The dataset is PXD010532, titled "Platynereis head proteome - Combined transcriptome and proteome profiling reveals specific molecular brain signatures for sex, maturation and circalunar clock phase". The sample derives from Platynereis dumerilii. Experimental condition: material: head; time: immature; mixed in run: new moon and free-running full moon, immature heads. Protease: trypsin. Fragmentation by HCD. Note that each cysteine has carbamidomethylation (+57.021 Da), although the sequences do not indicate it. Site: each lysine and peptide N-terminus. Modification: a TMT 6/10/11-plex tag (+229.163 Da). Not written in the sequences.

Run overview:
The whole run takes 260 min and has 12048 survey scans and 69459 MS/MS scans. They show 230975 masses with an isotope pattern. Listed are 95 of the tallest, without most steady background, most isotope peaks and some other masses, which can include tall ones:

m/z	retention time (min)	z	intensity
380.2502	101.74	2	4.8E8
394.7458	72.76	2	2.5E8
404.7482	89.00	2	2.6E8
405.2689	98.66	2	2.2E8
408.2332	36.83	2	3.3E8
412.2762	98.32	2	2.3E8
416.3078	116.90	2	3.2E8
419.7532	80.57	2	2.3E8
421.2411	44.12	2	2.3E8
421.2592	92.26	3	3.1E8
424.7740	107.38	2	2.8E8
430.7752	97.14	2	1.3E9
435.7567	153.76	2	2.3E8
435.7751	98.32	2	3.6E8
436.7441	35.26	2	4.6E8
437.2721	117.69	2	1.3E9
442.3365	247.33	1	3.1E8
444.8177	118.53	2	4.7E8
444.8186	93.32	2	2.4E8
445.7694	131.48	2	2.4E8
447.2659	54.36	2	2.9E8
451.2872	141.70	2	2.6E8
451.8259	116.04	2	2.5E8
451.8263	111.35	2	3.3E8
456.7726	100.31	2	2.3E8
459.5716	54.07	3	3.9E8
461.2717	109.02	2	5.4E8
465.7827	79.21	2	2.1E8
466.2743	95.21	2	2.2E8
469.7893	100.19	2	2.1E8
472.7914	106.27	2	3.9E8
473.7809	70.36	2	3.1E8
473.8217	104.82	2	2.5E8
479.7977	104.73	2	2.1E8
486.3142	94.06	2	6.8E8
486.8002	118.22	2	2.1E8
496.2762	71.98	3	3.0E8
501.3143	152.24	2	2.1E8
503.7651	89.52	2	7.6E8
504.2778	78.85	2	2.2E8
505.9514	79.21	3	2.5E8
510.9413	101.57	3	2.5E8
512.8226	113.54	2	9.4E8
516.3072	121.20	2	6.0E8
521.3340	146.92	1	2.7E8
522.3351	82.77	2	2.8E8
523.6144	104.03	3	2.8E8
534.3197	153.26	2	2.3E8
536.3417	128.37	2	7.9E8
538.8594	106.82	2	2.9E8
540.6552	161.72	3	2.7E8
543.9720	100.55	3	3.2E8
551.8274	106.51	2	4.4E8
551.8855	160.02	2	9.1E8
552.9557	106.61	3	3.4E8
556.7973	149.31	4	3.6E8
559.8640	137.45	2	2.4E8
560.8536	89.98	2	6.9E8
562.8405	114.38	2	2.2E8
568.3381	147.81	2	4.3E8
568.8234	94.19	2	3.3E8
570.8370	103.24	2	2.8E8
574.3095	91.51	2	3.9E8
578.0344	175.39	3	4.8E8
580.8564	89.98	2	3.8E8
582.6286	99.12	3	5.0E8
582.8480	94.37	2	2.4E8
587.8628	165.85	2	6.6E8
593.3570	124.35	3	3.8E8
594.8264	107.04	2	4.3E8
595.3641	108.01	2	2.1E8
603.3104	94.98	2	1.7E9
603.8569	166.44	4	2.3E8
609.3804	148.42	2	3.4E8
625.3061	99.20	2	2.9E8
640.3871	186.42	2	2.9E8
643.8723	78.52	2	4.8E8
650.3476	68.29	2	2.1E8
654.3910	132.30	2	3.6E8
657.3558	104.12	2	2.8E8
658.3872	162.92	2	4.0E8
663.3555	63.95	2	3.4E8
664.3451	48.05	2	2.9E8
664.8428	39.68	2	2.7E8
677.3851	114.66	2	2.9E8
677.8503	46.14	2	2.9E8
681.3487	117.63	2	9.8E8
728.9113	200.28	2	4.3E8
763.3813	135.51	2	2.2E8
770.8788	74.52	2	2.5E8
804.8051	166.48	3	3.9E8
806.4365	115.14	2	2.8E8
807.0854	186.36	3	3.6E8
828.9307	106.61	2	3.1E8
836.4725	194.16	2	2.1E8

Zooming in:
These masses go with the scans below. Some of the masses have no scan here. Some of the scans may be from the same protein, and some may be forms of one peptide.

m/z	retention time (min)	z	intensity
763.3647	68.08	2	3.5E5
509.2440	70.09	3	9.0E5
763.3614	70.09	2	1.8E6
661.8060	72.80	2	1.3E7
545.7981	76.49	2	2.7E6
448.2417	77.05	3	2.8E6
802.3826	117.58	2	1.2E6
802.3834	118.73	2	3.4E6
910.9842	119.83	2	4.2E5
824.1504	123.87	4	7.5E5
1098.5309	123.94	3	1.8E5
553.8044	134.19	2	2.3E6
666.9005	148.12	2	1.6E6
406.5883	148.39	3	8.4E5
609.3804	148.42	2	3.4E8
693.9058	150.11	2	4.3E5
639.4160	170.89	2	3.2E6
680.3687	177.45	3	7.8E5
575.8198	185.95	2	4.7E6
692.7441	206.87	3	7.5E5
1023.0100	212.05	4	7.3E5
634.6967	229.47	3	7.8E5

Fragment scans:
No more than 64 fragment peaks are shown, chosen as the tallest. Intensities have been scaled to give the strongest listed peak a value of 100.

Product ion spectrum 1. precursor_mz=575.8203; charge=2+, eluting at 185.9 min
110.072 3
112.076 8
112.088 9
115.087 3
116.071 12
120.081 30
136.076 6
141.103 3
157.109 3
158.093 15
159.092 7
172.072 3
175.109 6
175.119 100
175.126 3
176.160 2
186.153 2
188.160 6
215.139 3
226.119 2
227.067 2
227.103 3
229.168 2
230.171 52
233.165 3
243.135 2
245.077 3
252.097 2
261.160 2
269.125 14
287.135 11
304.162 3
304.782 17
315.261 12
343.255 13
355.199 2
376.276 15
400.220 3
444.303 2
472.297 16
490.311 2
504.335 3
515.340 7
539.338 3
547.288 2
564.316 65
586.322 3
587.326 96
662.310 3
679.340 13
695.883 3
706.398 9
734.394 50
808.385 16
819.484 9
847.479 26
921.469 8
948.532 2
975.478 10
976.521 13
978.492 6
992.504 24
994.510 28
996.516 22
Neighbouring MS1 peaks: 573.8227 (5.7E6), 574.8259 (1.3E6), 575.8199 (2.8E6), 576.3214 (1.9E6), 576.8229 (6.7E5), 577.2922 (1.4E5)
Likeliest peptide: LEDFLER (99%)
Annotation: {"112.088": "imm R-NH3", "120.081": "imm F", "157.109": "y1-H2O", "158.093": "y1-NH3", "175.119": "y1", "215.139": "internal LE-CO", "227.067": "internal ED-H2O", "230.171": "intact tag", "233.165": "internal FL-CO", "243.135": "internal LE", "245.077": "internal ED", "261.160": "internal FL", "287.135": "y2-NH3", "304.162": "y2", "315.261": "a1", "343.255": "b1", "400.220": "y3-NH3", "444.303": "a2", "472.297": "b2", "547.288": "y4-NH3", "564.316": "y4", "587.326": "b3", "662.310": "y5-NH3", "679.340": "y5", "706.398": "a4", "734.394": "b4", "808.385": "y6", "819.484": "a5", "847.479": "b5", "948.532": "a6", "976.521": "b6"}

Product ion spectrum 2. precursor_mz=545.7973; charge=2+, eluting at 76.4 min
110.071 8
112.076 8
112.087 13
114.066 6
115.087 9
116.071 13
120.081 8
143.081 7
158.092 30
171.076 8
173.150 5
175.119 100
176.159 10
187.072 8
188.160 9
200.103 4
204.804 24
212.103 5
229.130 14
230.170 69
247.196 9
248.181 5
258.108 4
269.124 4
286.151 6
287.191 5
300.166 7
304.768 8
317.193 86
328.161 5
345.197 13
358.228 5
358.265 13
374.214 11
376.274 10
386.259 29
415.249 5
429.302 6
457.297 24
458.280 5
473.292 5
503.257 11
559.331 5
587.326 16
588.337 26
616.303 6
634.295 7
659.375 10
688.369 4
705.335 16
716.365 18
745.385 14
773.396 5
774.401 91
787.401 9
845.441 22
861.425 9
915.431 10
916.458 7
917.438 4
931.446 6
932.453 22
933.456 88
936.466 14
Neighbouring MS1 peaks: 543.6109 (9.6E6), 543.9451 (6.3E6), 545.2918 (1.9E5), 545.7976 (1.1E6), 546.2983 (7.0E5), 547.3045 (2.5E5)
Likeliest peptide: DELEAQR as its M+1 isotope (90%)
Annotation: {"112.087": "imm R-NH3", "158.092": "y1-NH3", "175.119": "y1", "230.170": "intact tag", "286.151": "y2-NH3", "345.197": "b1", "374.214": "y3", "503.257": "y4", "559.331": "a3", "587.326": "b3", "688.369": "a4", "716.365": "b4", "745.385": "y6", "787.401": "b5"}

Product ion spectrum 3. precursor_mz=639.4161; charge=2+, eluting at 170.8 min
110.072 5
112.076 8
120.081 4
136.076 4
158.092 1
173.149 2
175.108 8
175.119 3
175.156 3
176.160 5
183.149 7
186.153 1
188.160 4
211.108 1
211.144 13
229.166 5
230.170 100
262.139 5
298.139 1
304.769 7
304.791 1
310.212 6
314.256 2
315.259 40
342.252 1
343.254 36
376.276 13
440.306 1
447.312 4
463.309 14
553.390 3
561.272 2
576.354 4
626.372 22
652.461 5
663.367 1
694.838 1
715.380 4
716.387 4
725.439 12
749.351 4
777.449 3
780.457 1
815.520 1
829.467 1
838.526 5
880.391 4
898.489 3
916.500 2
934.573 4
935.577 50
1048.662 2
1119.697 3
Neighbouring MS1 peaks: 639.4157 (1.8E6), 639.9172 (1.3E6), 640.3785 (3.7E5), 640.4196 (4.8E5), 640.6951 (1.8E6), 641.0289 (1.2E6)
Likeliest peptide: IPLVYSK (99%)
Annotation: {"136.076": "imm Y", "183.149": "internal PL-CO", "211.144": "internal PL", "230.170": "intact tag", "310.212": "internal PLV", "315.259": "a1", "343.254": "b1", "376.276": "y1", "440.306": "b2", "463.309": "y2", "553.390": "b3", "626.372": "y3", "652.461": "b4", "725.439": "y4", "815.520": "b5", "838.526": "y5", "935.577": "y6"}

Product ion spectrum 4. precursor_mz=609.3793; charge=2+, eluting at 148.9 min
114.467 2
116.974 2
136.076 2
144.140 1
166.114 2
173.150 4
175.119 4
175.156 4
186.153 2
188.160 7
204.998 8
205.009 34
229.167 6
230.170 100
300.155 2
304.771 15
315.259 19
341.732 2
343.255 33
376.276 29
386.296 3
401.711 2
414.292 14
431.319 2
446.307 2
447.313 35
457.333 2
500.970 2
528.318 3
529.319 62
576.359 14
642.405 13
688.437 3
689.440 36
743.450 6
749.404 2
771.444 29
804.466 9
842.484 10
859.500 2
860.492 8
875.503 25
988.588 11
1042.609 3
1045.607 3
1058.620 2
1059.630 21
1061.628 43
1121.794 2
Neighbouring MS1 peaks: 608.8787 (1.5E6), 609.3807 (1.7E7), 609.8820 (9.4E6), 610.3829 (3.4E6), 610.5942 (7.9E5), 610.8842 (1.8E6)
Likeliest peptide: LADLEAK (99%)
Annotation: {"230.170": "intact tag", "300.155": "internal ADL", "315.259": "a1", "343.255": "b1", "376.276": "y1", "386.296": "a2", "414.292": "b2", "447.313": "y2", "529.319": "b3", "576.359": "y3", "642.405": "b4", "689.440": "y4", "743.450": "a5", "771.444": "b5", "804.466": "y5", "842.484": "b6", "875.503": "y6"}

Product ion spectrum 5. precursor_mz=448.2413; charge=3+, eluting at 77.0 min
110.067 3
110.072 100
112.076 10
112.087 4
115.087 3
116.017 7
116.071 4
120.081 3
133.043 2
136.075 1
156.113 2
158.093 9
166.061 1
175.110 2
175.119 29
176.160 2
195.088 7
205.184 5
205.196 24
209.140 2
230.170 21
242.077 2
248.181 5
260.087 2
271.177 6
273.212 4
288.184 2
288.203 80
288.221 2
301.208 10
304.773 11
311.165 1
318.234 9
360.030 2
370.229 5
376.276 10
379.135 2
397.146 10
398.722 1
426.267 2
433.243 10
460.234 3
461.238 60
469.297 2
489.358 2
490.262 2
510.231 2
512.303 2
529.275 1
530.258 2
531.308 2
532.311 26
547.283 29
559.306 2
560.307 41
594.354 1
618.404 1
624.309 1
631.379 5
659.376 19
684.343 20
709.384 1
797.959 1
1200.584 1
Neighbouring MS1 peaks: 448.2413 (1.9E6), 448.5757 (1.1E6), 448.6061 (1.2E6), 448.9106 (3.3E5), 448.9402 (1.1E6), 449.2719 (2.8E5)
Likeliest peptide: ACVVHGSDLR (99%)
Annotation: {"110.072": "imm H", "112.087": "imm R-NH3", "133.043": "imm C(cam)", "158.093": "y1-NH3", "175.119": "y1", "195.088": "internal HG", "230.170": "intact tag", "242.077": "internal GSD-H2O", "260.087": "internal GSD", "271.177": "y2-NH3", "273.212": "a1", "288.203": "y2", "301.208": "b1", "397.146": "internal HGSD", "398.722": "b5^2", "433.243": "a2", "461.238": "b2", "490.262": "y4", "529.275": "y5-H2O", "530.258": "y5-NH3", "532.311": "a3", "547.283": "y5", "560.307": "b3", "631.379": "a4", "659.376": "b4", "684.343": "y6"}

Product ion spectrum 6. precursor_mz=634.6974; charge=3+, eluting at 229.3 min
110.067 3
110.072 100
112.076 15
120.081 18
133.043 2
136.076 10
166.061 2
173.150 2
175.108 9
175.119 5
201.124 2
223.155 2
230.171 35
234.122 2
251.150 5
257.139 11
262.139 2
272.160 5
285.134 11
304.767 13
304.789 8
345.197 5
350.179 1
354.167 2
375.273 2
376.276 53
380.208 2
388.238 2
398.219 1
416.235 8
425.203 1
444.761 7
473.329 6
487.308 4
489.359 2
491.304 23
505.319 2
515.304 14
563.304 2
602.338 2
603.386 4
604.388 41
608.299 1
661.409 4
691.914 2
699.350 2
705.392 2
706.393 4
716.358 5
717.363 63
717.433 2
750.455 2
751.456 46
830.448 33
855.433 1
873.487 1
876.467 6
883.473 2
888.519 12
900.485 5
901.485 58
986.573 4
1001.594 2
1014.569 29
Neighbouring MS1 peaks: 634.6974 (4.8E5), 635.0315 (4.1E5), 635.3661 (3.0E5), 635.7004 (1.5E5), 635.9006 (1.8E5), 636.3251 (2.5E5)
Likeliest peptide: DAVSDLALHFLDK (99%)
Annotation: {"110.072": "imm H", "120.081": "imm F", "223.155": "internal LH-CO", "230.171": "intact tag", "251.150": "internal LH", "257.139": "internal HF-CO", "285.134": "internal HF", "345.197": "b1", "376.276": "y1", "388.238": "a2", "398.219": "internal LHF", "416.235": "b2", "444.761": "y5^2", "487.308": "a3", "491.304": "y2", "515.304": "b3", "602.338": "b4", "604.388": "y3", "699.350": "b5-H2O", "706.393": "b11^2", "717.363": "b5", "751.456": "y4", "830.448": "b6", "873.487": "a7", "883.473": "b7-H2O", "888.519": "y5", "901.485": "b7", "986.573": "a8", "1001.594": "y6", "1014.569": "b8"}

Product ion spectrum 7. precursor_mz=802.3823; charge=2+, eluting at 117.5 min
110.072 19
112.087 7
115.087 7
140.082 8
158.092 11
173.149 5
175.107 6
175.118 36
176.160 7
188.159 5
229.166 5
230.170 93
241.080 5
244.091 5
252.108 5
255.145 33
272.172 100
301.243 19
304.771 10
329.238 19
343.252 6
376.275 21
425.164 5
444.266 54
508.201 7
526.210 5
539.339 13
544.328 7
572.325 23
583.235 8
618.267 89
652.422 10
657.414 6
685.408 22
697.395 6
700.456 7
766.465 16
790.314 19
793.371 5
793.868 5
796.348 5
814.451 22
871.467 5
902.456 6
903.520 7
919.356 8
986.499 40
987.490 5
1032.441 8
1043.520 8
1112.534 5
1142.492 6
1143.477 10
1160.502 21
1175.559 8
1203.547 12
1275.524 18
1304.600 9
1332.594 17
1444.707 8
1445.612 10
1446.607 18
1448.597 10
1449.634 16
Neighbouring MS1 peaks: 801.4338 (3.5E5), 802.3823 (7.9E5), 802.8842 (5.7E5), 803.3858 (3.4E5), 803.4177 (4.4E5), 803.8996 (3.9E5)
Likeliest peptide: VDQLEGN(deam)GCEPR (99%)
Annotation: {"112.087": "imm R-NH3", "158.092": "y1-NH3", "175.118": "y1", "230.170": "intact tag", "244.091": "internal DQ", "255.145": "y2-NH3", "272.172": "y2", "301.243": "a1", "329.238": "b1", "444.266": "b2", "544.328": "a3", "572.325": "b3", "618.267": "y5", "657.414": "a4", "685.408": "b4", "790.314": "y7", "793.371": "precursor-H2O^2", "793.868": "precursor-NH3^2", "814.451": "b5", "871.467": "b6", "919.356": "y8", "986.499": "b7", "1032.441": "y9", "1043.520": "b8", "1142.492": "y10-H2O", "1143.477": "y10-NH3", "1160.502": "y10", "1175.559": "a9", "1203.547": "b9", "1275.524": "y11", "1304.600": "a10", "1332.594": "b10"}

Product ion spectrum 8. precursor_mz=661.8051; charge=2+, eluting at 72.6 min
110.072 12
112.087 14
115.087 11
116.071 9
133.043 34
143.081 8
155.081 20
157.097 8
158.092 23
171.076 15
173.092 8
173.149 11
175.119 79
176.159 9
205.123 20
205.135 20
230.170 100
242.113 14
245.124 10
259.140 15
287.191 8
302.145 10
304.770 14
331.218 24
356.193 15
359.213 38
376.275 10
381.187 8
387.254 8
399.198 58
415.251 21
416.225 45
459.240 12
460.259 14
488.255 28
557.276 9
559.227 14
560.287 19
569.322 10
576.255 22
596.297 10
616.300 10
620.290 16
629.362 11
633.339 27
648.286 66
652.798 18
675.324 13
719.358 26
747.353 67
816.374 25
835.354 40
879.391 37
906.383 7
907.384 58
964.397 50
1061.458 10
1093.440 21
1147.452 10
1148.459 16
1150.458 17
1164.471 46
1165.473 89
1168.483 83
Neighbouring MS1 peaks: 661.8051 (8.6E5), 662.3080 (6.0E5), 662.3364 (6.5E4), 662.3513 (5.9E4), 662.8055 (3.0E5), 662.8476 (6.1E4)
Likeliest peptide: EECVCPGSR (99%)
Annotation: {"112.087": "imm R-NH3", "133.043": "imm C(cam)", "155.081": "internal PG", "158.092": "y1-NH3", "175.119": "y1", "230.170": "intact tag", "242.113": "internal PGS", "245.124": "y2-NH3", "302.145": "y3-NH3", "331.218": "a1", "359.213": "b1", "399.198": "y4-NH3", "416.225": "y4", "460.259": "a2", "488.255": "b2", "559.227": "y5-NH3", "576.255": "y5", "620.290": "a3", "648.286": "b3", "652.798": "precursor-H2O^2", "675.324": "y6", "719.358": "a4", "747.353": "b4", "835.354": "y7", "879.391": "a5", "907.384": "b5", "964.397": "y8", "1061.458": "b7"}

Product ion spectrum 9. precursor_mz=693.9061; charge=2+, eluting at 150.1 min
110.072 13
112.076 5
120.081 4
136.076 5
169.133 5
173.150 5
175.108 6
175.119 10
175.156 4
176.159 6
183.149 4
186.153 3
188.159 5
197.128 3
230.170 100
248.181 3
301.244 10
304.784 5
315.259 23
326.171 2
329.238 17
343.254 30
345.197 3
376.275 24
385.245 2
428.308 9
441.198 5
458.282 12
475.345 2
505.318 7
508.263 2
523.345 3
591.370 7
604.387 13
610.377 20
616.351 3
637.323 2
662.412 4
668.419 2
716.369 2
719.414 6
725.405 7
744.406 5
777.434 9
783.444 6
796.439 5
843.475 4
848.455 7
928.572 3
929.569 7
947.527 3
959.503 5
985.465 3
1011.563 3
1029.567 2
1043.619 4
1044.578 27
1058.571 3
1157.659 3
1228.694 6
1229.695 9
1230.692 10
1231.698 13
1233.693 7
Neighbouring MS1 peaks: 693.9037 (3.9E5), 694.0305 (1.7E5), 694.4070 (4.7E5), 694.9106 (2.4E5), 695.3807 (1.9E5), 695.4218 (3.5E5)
Likeliest peptide: VVYAN(deam)SFK (99%)
Annotation: {"120.081": "imm F", "136.076": "imm Y", "230.170": "intact tag", "301.244": "a1", "329.238": "b1", "376.275": "y1", "428.308": "b2", "523.345": "y2", "591.370": "b3", "610.377": "y3", "662.412": "b4", "725.405": "y4", "777.434": "b5", "796.439": "y5", "959.503": "y6", "1058.571": "y7"}

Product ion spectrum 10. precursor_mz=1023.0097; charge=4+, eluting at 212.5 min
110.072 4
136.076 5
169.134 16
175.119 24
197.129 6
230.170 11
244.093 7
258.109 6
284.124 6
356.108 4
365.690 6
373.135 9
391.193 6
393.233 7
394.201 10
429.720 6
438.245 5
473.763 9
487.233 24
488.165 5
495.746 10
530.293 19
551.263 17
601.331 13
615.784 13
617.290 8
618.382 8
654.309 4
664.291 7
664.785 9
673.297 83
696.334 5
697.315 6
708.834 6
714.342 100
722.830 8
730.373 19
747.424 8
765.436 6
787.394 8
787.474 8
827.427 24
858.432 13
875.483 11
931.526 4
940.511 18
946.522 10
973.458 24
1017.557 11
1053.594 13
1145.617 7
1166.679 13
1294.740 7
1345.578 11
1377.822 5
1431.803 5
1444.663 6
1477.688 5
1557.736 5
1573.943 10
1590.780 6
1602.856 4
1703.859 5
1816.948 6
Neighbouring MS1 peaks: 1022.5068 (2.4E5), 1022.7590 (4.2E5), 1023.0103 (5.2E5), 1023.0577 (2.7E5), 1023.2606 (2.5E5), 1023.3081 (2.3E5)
Likeliest peptide: YHAEGADQEDVLPVSGYYNFGNHQLIILPPETDR as its M+2 isotope (98%)
Annotation: {"110.072": "imm H", "136.076": "imm Y", "169.134": "internal PV-CO", "175.119": "y1", "197.129": "internal PV", "230.170": "intact tag", "244.093": "internal DQ", "258.109": "internal QE", "365.690": "b4^2", "373.135": "internal DQE", "391.193": "y3", "393.233": "b1", "394.201": "b5^2", "429.720": "b6^2", "487.233": "b7^2", "488.165": "internal DQED", "530.293": "b2", "551.263": "b8^2", "601.331": "b3", "615.784": "b9^2", "617.290": "y5", "664.291": "b10-H2O^2", "664.785": "b10-NH3^2", "673.297": "b10^2", "696.334": "y6-H2O", "697.315": "y6-NH3", "714.342": "y6", "722.830": "b11^2", "730.373": "b4", "787.394": "b5", "827.427": "y7", "858.432": "b6", "940.511": "y8", "973.458": "b7", "1053.594": "y9", "1166.679": "y10", "1294.740": "y11", "1345.578": "b10", "1431.803": "y12", "1444.663": "b11", "1557.736": "b12", "1602.856": "y14"}

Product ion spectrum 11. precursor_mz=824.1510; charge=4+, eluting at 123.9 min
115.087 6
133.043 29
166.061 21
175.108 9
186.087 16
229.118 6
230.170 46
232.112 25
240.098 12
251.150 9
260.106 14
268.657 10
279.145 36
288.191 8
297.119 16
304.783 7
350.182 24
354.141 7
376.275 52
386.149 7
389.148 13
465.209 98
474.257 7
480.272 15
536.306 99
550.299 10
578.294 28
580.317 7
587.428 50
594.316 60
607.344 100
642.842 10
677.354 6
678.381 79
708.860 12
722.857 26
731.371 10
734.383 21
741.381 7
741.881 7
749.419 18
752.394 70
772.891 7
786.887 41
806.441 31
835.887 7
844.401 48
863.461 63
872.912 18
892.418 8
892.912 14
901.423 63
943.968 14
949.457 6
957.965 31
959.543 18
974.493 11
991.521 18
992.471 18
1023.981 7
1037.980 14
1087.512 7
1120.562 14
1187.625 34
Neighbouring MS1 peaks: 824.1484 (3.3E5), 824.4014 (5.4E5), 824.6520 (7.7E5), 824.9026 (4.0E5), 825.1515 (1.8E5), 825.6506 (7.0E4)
Likeliest peptide: KPCDNNPCQN(deam)GGICVEQGGAAACK (99%)
Annotation: {"133.043": "imm C(cam)", "186.087": "internal QG", "229.118": "internal VE", "230.170": "intact tag", "232.112": "internal CV-CO", "260.106": "internal CV", "268.657": "y2^2", "376.275": "y1", "386.149": "internal PCQ", "389.148": "internal CVE", "480.272": "b4^2", "536.306": "y2", "587.428": "b1", "594.316": "b6^2", "607.344": "y3", "642.842": "b7^2", "678.381": "y4", "722.857": "b8^2", "749.419": "y5", "786.887": "b9^2", "806.441": "y6", "835.887": "b10-NH3^2", "844.401": "b10^2", "863.461": "y7", "872.912": "b11^2", "892.418": "b12-H2O^2", "892.912": "b12-NH3^2", "901.423": "b12^2", "949.457": "b13-NH3^2", "957.965": "b13^2", "959.543": "b4", "974.493": "y8-NH3", "991.521": "y8", "1037.980": "b14^2", "1087.512": "b15^2", "1120.562": "y9", "1187.625": "b6"}

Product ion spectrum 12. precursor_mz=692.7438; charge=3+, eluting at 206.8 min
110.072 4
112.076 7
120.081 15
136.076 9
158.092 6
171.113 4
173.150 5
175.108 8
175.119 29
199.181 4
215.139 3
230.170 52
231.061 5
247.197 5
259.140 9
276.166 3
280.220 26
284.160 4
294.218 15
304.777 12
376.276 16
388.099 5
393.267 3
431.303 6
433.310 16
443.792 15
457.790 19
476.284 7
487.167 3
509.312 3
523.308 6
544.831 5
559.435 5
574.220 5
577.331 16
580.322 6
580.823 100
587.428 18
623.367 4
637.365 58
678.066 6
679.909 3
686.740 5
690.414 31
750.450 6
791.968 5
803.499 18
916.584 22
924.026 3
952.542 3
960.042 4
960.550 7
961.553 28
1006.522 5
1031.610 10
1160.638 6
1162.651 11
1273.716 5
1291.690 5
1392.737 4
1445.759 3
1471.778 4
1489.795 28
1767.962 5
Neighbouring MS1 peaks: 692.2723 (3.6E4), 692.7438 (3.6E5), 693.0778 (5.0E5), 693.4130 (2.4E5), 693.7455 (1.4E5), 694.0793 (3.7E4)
Likeliest peptide: KPTEMDLIITSITR (99%)
Annotation: {"158.092": "y1-NH3", "175.119": "y1", "215.139": "internal IT", "230.170": "intact tag", "259.140": "y2-NH3", "276.166": "y2", "294.218": "b1^2", "393.267": "b3^2", "457.790": "b4^2", "476.284": "y4", "523.308": "b5^2", "559.435": "a1", "574.220": "internal PTEMD", "577.331": "y5", "580.823": "b6^2", "587.428": "b1", "637.365": "b7^2", "686.740": "precursor-H2O^3", "690.414": "y6", "750.450": "b9^2", "791.968": "b10-H2O^2", "803.499": "y7", "916.584": "y8", "1031.610": "y9", "1160.638": "b6", "1162.651": "y10", "1273.716": "b7", "1291.690": "y11", "1392.737": "y12", "1471.778": "y13-H2O", "1489.795": "y13"}

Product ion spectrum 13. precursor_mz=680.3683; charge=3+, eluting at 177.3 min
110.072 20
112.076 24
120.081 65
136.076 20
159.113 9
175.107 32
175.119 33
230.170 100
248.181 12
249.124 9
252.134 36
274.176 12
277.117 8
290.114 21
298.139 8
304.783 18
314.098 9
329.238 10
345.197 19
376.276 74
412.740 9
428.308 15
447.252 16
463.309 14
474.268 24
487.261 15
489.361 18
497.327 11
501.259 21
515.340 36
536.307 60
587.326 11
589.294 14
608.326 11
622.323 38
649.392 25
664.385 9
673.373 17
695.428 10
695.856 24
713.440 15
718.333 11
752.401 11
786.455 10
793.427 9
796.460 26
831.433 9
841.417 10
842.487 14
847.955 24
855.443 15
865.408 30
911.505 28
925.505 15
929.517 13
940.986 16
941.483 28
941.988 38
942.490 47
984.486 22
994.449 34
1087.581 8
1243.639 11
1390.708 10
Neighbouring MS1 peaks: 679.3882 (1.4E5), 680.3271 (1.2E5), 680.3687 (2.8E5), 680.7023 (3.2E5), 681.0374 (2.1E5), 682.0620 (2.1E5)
Likeliest peptide: DIEREEIEFICK (99%)
Annotation: {"120.081": "imm F", "230.170": "intact tag", "345.197": "b1", "376.276": "y1", "501.259": "b6^2", "536.307": "y2", "587.326": "b3", "622.323": "b8^2", "649.392": "y3", "695.856": "b9^2", "752.401": "b10^2", "796.460": "y4", "847.955": "y11^2", "855.443": "b5-NH3", "925.505": "y5", "984.486": "b6-NH3", "1243.639": "b8", "1390.708": "b9"}

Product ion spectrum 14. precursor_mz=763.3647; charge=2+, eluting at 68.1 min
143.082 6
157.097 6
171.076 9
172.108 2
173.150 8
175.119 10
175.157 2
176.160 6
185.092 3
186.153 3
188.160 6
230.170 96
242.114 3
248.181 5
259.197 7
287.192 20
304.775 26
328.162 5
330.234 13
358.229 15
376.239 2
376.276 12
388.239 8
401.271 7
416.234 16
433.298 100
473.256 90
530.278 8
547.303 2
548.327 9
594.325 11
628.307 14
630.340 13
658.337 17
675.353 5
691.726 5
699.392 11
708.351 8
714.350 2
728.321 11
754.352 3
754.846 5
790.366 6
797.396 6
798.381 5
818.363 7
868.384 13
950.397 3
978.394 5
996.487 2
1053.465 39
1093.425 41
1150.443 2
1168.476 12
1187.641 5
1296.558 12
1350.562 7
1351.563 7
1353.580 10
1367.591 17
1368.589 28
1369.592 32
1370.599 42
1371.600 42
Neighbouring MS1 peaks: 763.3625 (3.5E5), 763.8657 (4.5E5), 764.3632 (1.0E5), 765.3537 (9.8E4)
Likeliest peptide: GAN(deam)GQCCDGK (99%)
Annotation: {"230.170": "intact tag", "259.197": "a1", "287.192": "b1", "330.234": "a2", "358.229": "b2", "376.276": "y1", "433.298": "y2", "473.256": "b3", "530.278": "b4", "548.327": "y3", "630.340": "a5", "658.337": "b5", "708.351": "y4", "754.352": "precursor-H2O^2", "754.846": "precursor-NH3^2", "818.363": "b6", "868.384": "y5", "950.397": "a7", "978.394": "b7", "1053.465": "y7", "1093.425": "b8", "1150.443": "b9"}

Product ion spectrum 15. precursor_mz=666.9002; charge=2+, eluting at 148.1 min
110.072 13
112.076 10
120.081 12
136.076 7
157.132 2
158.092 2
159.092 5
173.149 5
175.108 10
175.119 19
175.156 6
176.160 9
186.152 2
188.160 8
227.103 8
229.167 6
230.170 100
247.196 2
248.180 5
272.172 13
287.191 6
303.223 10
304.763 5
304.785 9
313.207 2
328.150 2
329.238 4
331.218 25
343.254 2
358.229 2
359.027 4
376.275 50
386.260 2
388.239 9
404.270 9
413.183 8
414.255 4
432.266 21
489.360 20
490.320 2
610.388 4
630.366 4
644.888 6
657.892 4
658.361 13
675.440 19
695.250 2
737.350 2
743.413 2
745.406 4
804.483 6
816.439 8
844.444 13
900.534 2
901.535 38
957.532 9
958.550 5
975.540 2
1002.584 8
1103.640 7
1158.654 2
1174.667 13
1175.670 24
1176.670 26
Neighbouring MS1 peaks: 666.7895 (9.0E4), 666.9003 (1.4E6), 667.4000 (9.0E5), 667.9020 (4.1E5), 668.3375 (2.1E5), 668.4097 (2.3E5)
Likeliest peptide: TTPEWIK (99%)
Annotation: {"159.092": "imm W", "230.170": "intact tag", "303.223": "a1", "328.150": "internal TPE", "331.218": "b1", "376.275": "y1", "404.270": "a2", "413.183": "internal PEW", "414.255": "b2-H2O", "432.266": "b2", "489.360": "y2", "630.366": "a4", "657.892": "precursor-H2O^2", "658.361": "b4", "675.440": "y3", "804.483": "y4", "844.444": "b5", "901.535": "y5", "957.532": "b6", "1002.584": "y6"}

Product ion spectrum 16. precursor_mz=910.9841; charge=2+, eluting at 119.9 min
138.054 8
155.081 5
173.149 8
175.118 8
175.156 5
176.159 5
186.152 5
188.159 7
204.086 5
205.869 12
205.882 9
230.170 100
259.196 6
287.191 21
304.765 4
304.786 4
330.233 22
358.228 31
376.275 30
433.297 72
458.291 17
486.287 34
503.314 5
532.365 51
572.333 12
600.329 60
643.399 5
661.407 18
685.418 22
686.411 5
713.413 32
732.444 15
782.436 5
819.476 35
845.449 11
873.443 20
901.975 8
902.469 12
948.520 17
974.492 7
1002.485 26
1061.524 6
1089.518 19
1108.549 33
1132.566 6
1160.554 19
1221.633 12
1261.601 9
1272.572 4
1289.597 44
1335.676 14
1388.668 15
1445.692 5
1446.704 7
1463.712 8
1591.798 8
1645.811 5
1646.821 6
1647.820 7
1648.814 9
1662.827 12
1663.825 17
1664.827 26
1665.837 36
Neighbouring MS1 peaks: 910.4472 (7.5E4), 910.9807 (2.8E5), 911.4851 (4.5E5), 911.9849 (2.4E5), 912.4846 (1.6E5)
Likeliest peptide: SEPIGDM(ox)NAEVGK (75%); or SEPGIDM(ox)NAEVGK (10%)
Two adjacent residues could be the other way round.
Annotation (first sequence): {"230.170": "intact tag", "376.275": "y1", "433.297": "y2", "532.365": "y3", "643.399": "y4-H2O", "661.407": "y4", "713.413": "b5", "732.444": "y5", "901.975": "precursor-H2O^2", "902.469": "precursor-NH3^2", "1089.518": "b8", "1108.549": "y8", "1160.554": "b9", "1261.601": "a10", "1272.572": "b10-NH3", "1289.597": "b10", "1388.668": "b11", "1445.692": "b12", "1446.704": "b12+i"}

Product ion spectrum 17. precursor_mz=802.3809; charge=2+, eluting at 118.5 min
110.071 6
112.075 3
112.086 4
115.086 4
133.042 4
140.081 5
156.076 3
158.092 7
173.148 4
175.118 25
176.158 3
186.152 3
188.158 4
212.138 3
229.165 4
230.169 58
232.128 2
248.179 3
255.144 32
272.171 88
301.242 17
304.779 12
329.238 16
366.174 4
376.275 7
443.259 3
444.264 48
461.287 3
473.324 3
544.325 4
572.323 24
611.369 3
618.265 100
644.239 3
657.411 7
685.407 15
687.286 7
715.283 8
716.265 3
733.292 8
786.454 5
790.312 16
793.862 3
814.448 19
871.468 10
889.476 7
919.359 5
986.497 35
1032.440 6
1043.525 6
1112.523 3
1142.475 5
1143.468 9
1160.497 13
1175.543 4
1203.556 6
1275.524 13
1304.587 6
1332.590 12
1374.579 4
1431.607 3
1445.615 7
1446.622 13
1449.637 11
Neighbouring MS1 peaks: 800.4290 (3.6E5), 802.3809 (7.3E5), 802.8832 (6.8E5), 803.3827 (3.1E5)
Same precursor as scan 7. The peaks in common include scan 7's y1, y2, y5, y7, y8, y9, y10 and y11.
Likeliest peptide: VDQLEGN(deam)GCEPR (99%)
Annotation: {"112.086": "imm R-NH3", "133.042": "imm C(cam)", "158.092": "y1-NH3", "175.118": "y1", "230.169": "intact tag", "255.144": "y2-NH3", "272.171": "y2", "301.242": "a1", "329.238": "b1", "444.264": "b2", "544.325": "a3", "572.323": "b3", "618.265": "y5", "657.411": "a4", "685.407": "b4", "715.283": "y6-H2O", "716.265": "y6-NH3", "733.292": "y6", "786.454": "a5", "790.312": "y7", "793.862": "precursor-NH3^2", "814.448": "b5", "871.468": "b6", "919.359": "y8", "986.497": "b7", "1032.440": "y9", "1043.525": "b8", "1143.468": "y10-NH3", "1160.497": "y10", "1203.556": "b9", "1275.524": "y11", "1304.587": "a10", "1332.590": "b10"}

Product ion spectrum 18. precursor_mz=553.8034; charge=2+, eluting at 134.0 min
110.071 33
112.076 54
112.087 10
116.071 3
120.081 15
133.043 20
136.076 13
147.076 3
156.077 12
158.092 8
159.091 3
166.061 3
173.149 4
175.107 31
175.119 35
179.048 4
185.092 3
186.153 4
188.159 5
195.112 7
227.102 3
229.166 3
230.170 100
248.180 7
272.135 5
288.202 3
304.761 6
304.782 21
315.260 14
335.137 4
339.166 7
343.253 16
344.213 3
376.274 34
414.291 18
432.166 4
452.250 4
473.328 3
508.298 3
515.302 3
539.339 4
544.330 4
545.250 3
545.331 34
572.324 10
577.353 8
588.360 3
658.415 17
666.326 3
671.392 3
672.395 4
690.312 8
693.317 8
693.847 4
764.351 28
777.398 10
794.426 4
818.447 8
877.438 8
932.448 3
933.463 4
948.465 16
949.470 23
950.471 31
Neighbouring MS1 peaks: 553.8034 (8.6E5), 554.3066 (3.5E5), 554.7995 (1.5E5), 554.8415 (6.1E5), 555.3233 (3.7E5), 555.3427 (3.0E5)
Likeliest peptide: IAMLCNR (99%)
Annotation: {"112.087": "imm R-NH3", "133.043": "imm C(cam)", "158.092": "y1-NH3", "175.119": "y1", "230.170": "intact tag", "272.135": "y2-NH3", "315.260": "a1", "343.253": "b1", "414.291": "b2", "432.166": "y3-NH3", "545.250": "y4-NH3", "545.331": "b3", "658.415": "b4", "693.317": "y5", "764.351": "y6", "818.447": "b5"}

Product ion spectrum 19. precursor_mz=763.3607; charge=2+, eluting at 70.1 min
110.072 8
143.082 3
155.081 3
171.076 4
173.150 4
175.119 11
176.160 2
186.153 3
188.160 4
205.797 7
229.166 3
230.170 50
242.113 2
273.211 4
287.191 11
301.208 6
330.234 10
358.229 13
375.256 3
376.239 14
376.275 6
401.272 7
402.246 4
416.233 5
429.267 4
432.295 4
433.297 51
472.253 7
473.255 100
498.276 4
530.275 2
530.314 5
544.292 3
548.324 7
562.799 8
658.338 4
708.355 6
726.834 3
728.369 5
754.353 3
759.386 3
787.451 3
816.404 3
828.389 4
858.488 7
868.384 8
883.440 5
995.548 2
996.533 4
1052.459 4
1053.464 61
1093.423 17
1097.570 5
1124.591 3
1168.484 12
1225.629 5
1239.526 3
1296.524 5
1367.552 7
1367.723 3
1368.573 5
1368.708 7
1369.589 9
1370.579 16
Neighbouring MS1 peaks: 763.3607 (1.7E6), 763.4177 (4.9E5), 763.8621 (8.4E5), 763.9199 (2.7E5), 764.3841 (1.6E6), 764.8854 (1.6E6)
Same precursor as scan 14, but 2 min later. The peaks in common include that scan's b5, b8, y1, y2, y3, y4, y5 and y7.
Likeliest peptide: GAN(deam)GQCCDGK (99%)
Annotation: {"230.170": "intact tag", "287.191": "b1", "330.234": "a2", "358.229": "b2", "376.275": "y1", "433.297": "y2", "473.255": "b3", "530.275": "b4", "530.314": "y3-H2O", "548.324": "y3", "658.338": "b5", "708.355": "y4", "754.353": "precursor-H2O^2", "868.384": "y5", "1053.464": "y7", "1093.423": "b8", "1168.484": "y8", "1239.526": "y9"}

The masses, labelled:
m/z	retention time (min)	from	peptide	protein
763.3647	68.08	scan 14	GAN(deam)GQCCDGK	Delta-like protein (A0A1C6ZZW8)
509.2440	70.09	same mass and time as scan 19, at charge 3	GAN(deam)GQCCDGK	Delta-like protein (A0A1C6ZZW8)
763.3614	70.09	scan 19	GAN(deam)GQCCDGK	Delta-like protein (A0A1C6ZZW8)
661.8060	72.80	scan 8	EECVCPGSR	L2b
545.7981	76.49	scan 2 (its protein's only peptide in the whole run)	DELEAQR as its M+1 isotope	GNXQN neuropeptide (V5TDI7) (rests on one peptide)
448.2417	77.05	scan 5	ACVVHGSDLR	Sodium/potassium-transporting ATPase subunit alpha (A0A2H5BFD5)
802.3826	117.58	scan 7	VDQLEGN(deam)GCEPR	L2b
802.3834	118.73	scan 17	VDQLEGN(deam)GCEPR	L2b
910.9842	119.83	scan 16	SEPIGDM(ox)NAEVGK (uncertain)	CHD6/7/8/9 (A0A8E7IYK6), if the peptide is right
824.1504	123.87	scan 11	KPCDNNPCQN(deam)GGICVEQGGAAACK	Delta-like protein (A0A1C6ZZW8)
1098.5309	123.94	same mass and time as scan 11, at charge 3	KPCDNNPCQN(deam)GGICVEQGGAAACK	Delta-like protein (A0A1C6ZZW8)
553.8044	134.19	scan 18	IAMLCNR	Sodium/potassium-transporting ATPase subunit alpha (A0A2H5BFD5)
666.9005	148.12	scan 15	TTPEWIK	Sodium/potassium-transporting ATPase subunit alpha (A0A2H5BFD5)
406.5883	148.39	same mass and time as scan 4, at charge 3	LADLEAK	Alpha-mannosidase (A0A6B9MQY7)
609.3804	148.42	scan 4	LADLEAK	Alpha-mannosidase (A0A6B9MQY7)
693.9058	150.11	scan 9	VVYAN(deam)SFK	Sodium/potassium-transporting ATPase subunit alpha (A0A2H5BFD5)
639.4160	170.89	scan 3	IPLVYSK	Small ribosomal subunit protein uS4 (V5RFK7)
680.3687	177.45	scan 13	DIEREEIEFICK	T-complex protein 1 subunit delta (Q2N1A0)
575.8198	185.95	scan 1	LEDFLER	Small ribosomal subunit protein uS4 (V5RFK7)
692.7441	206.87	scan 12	KPTEMDLIITSITR	L2b
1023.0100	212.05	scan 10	YHAEGADQEDVLPVSGYYNFGNHQLIILPPETDR as its M+2 isotope	L2b
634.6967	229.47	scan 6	DAVSDLALHFLDK	T-complex protein 1 subunit delta (Q2N1A0)

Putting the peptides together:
- Scans 1 and 3: 2 peptides of Small ribosomal subunit protein uS4 (V5RFK7, Platynereis dumerilii). These scans cover residues 4-10 and 101-107 of its 192 residues.
- Scans 5, 9, 15 and 18: 4 peptides of Sodium/potassium-transporting ATPase subunit alpha (A0A2H5BFD5, Platynereis dumerilii). These scans cover residues 88-94, 208-215, 429-435 and 667-676 of its 1028 residues.
- Scans 6 and 13: 2 peptides of T-complex protein 1 subunit delta (Q2N1A0, Platynereis dumerilii). These scans cover residues 246-258 and 266-277 of its 292 residues.
- Scans 7, 8, 10, 12 and 17: 4 peptides of Giant globin linker protein (L2b, A0A7U1GK84, Platynereis dumerilii). These scans cover residues 20-28, 79-90, 150-163 and 181-214 of its 253 residues.
- Scans 11, 14 and 19: 2 peptides of Delta-like protein (A0A1C6ZZW8, Platynereis dumerilii). These scans cover residues 45-54 and 223-246 of its 495 residues.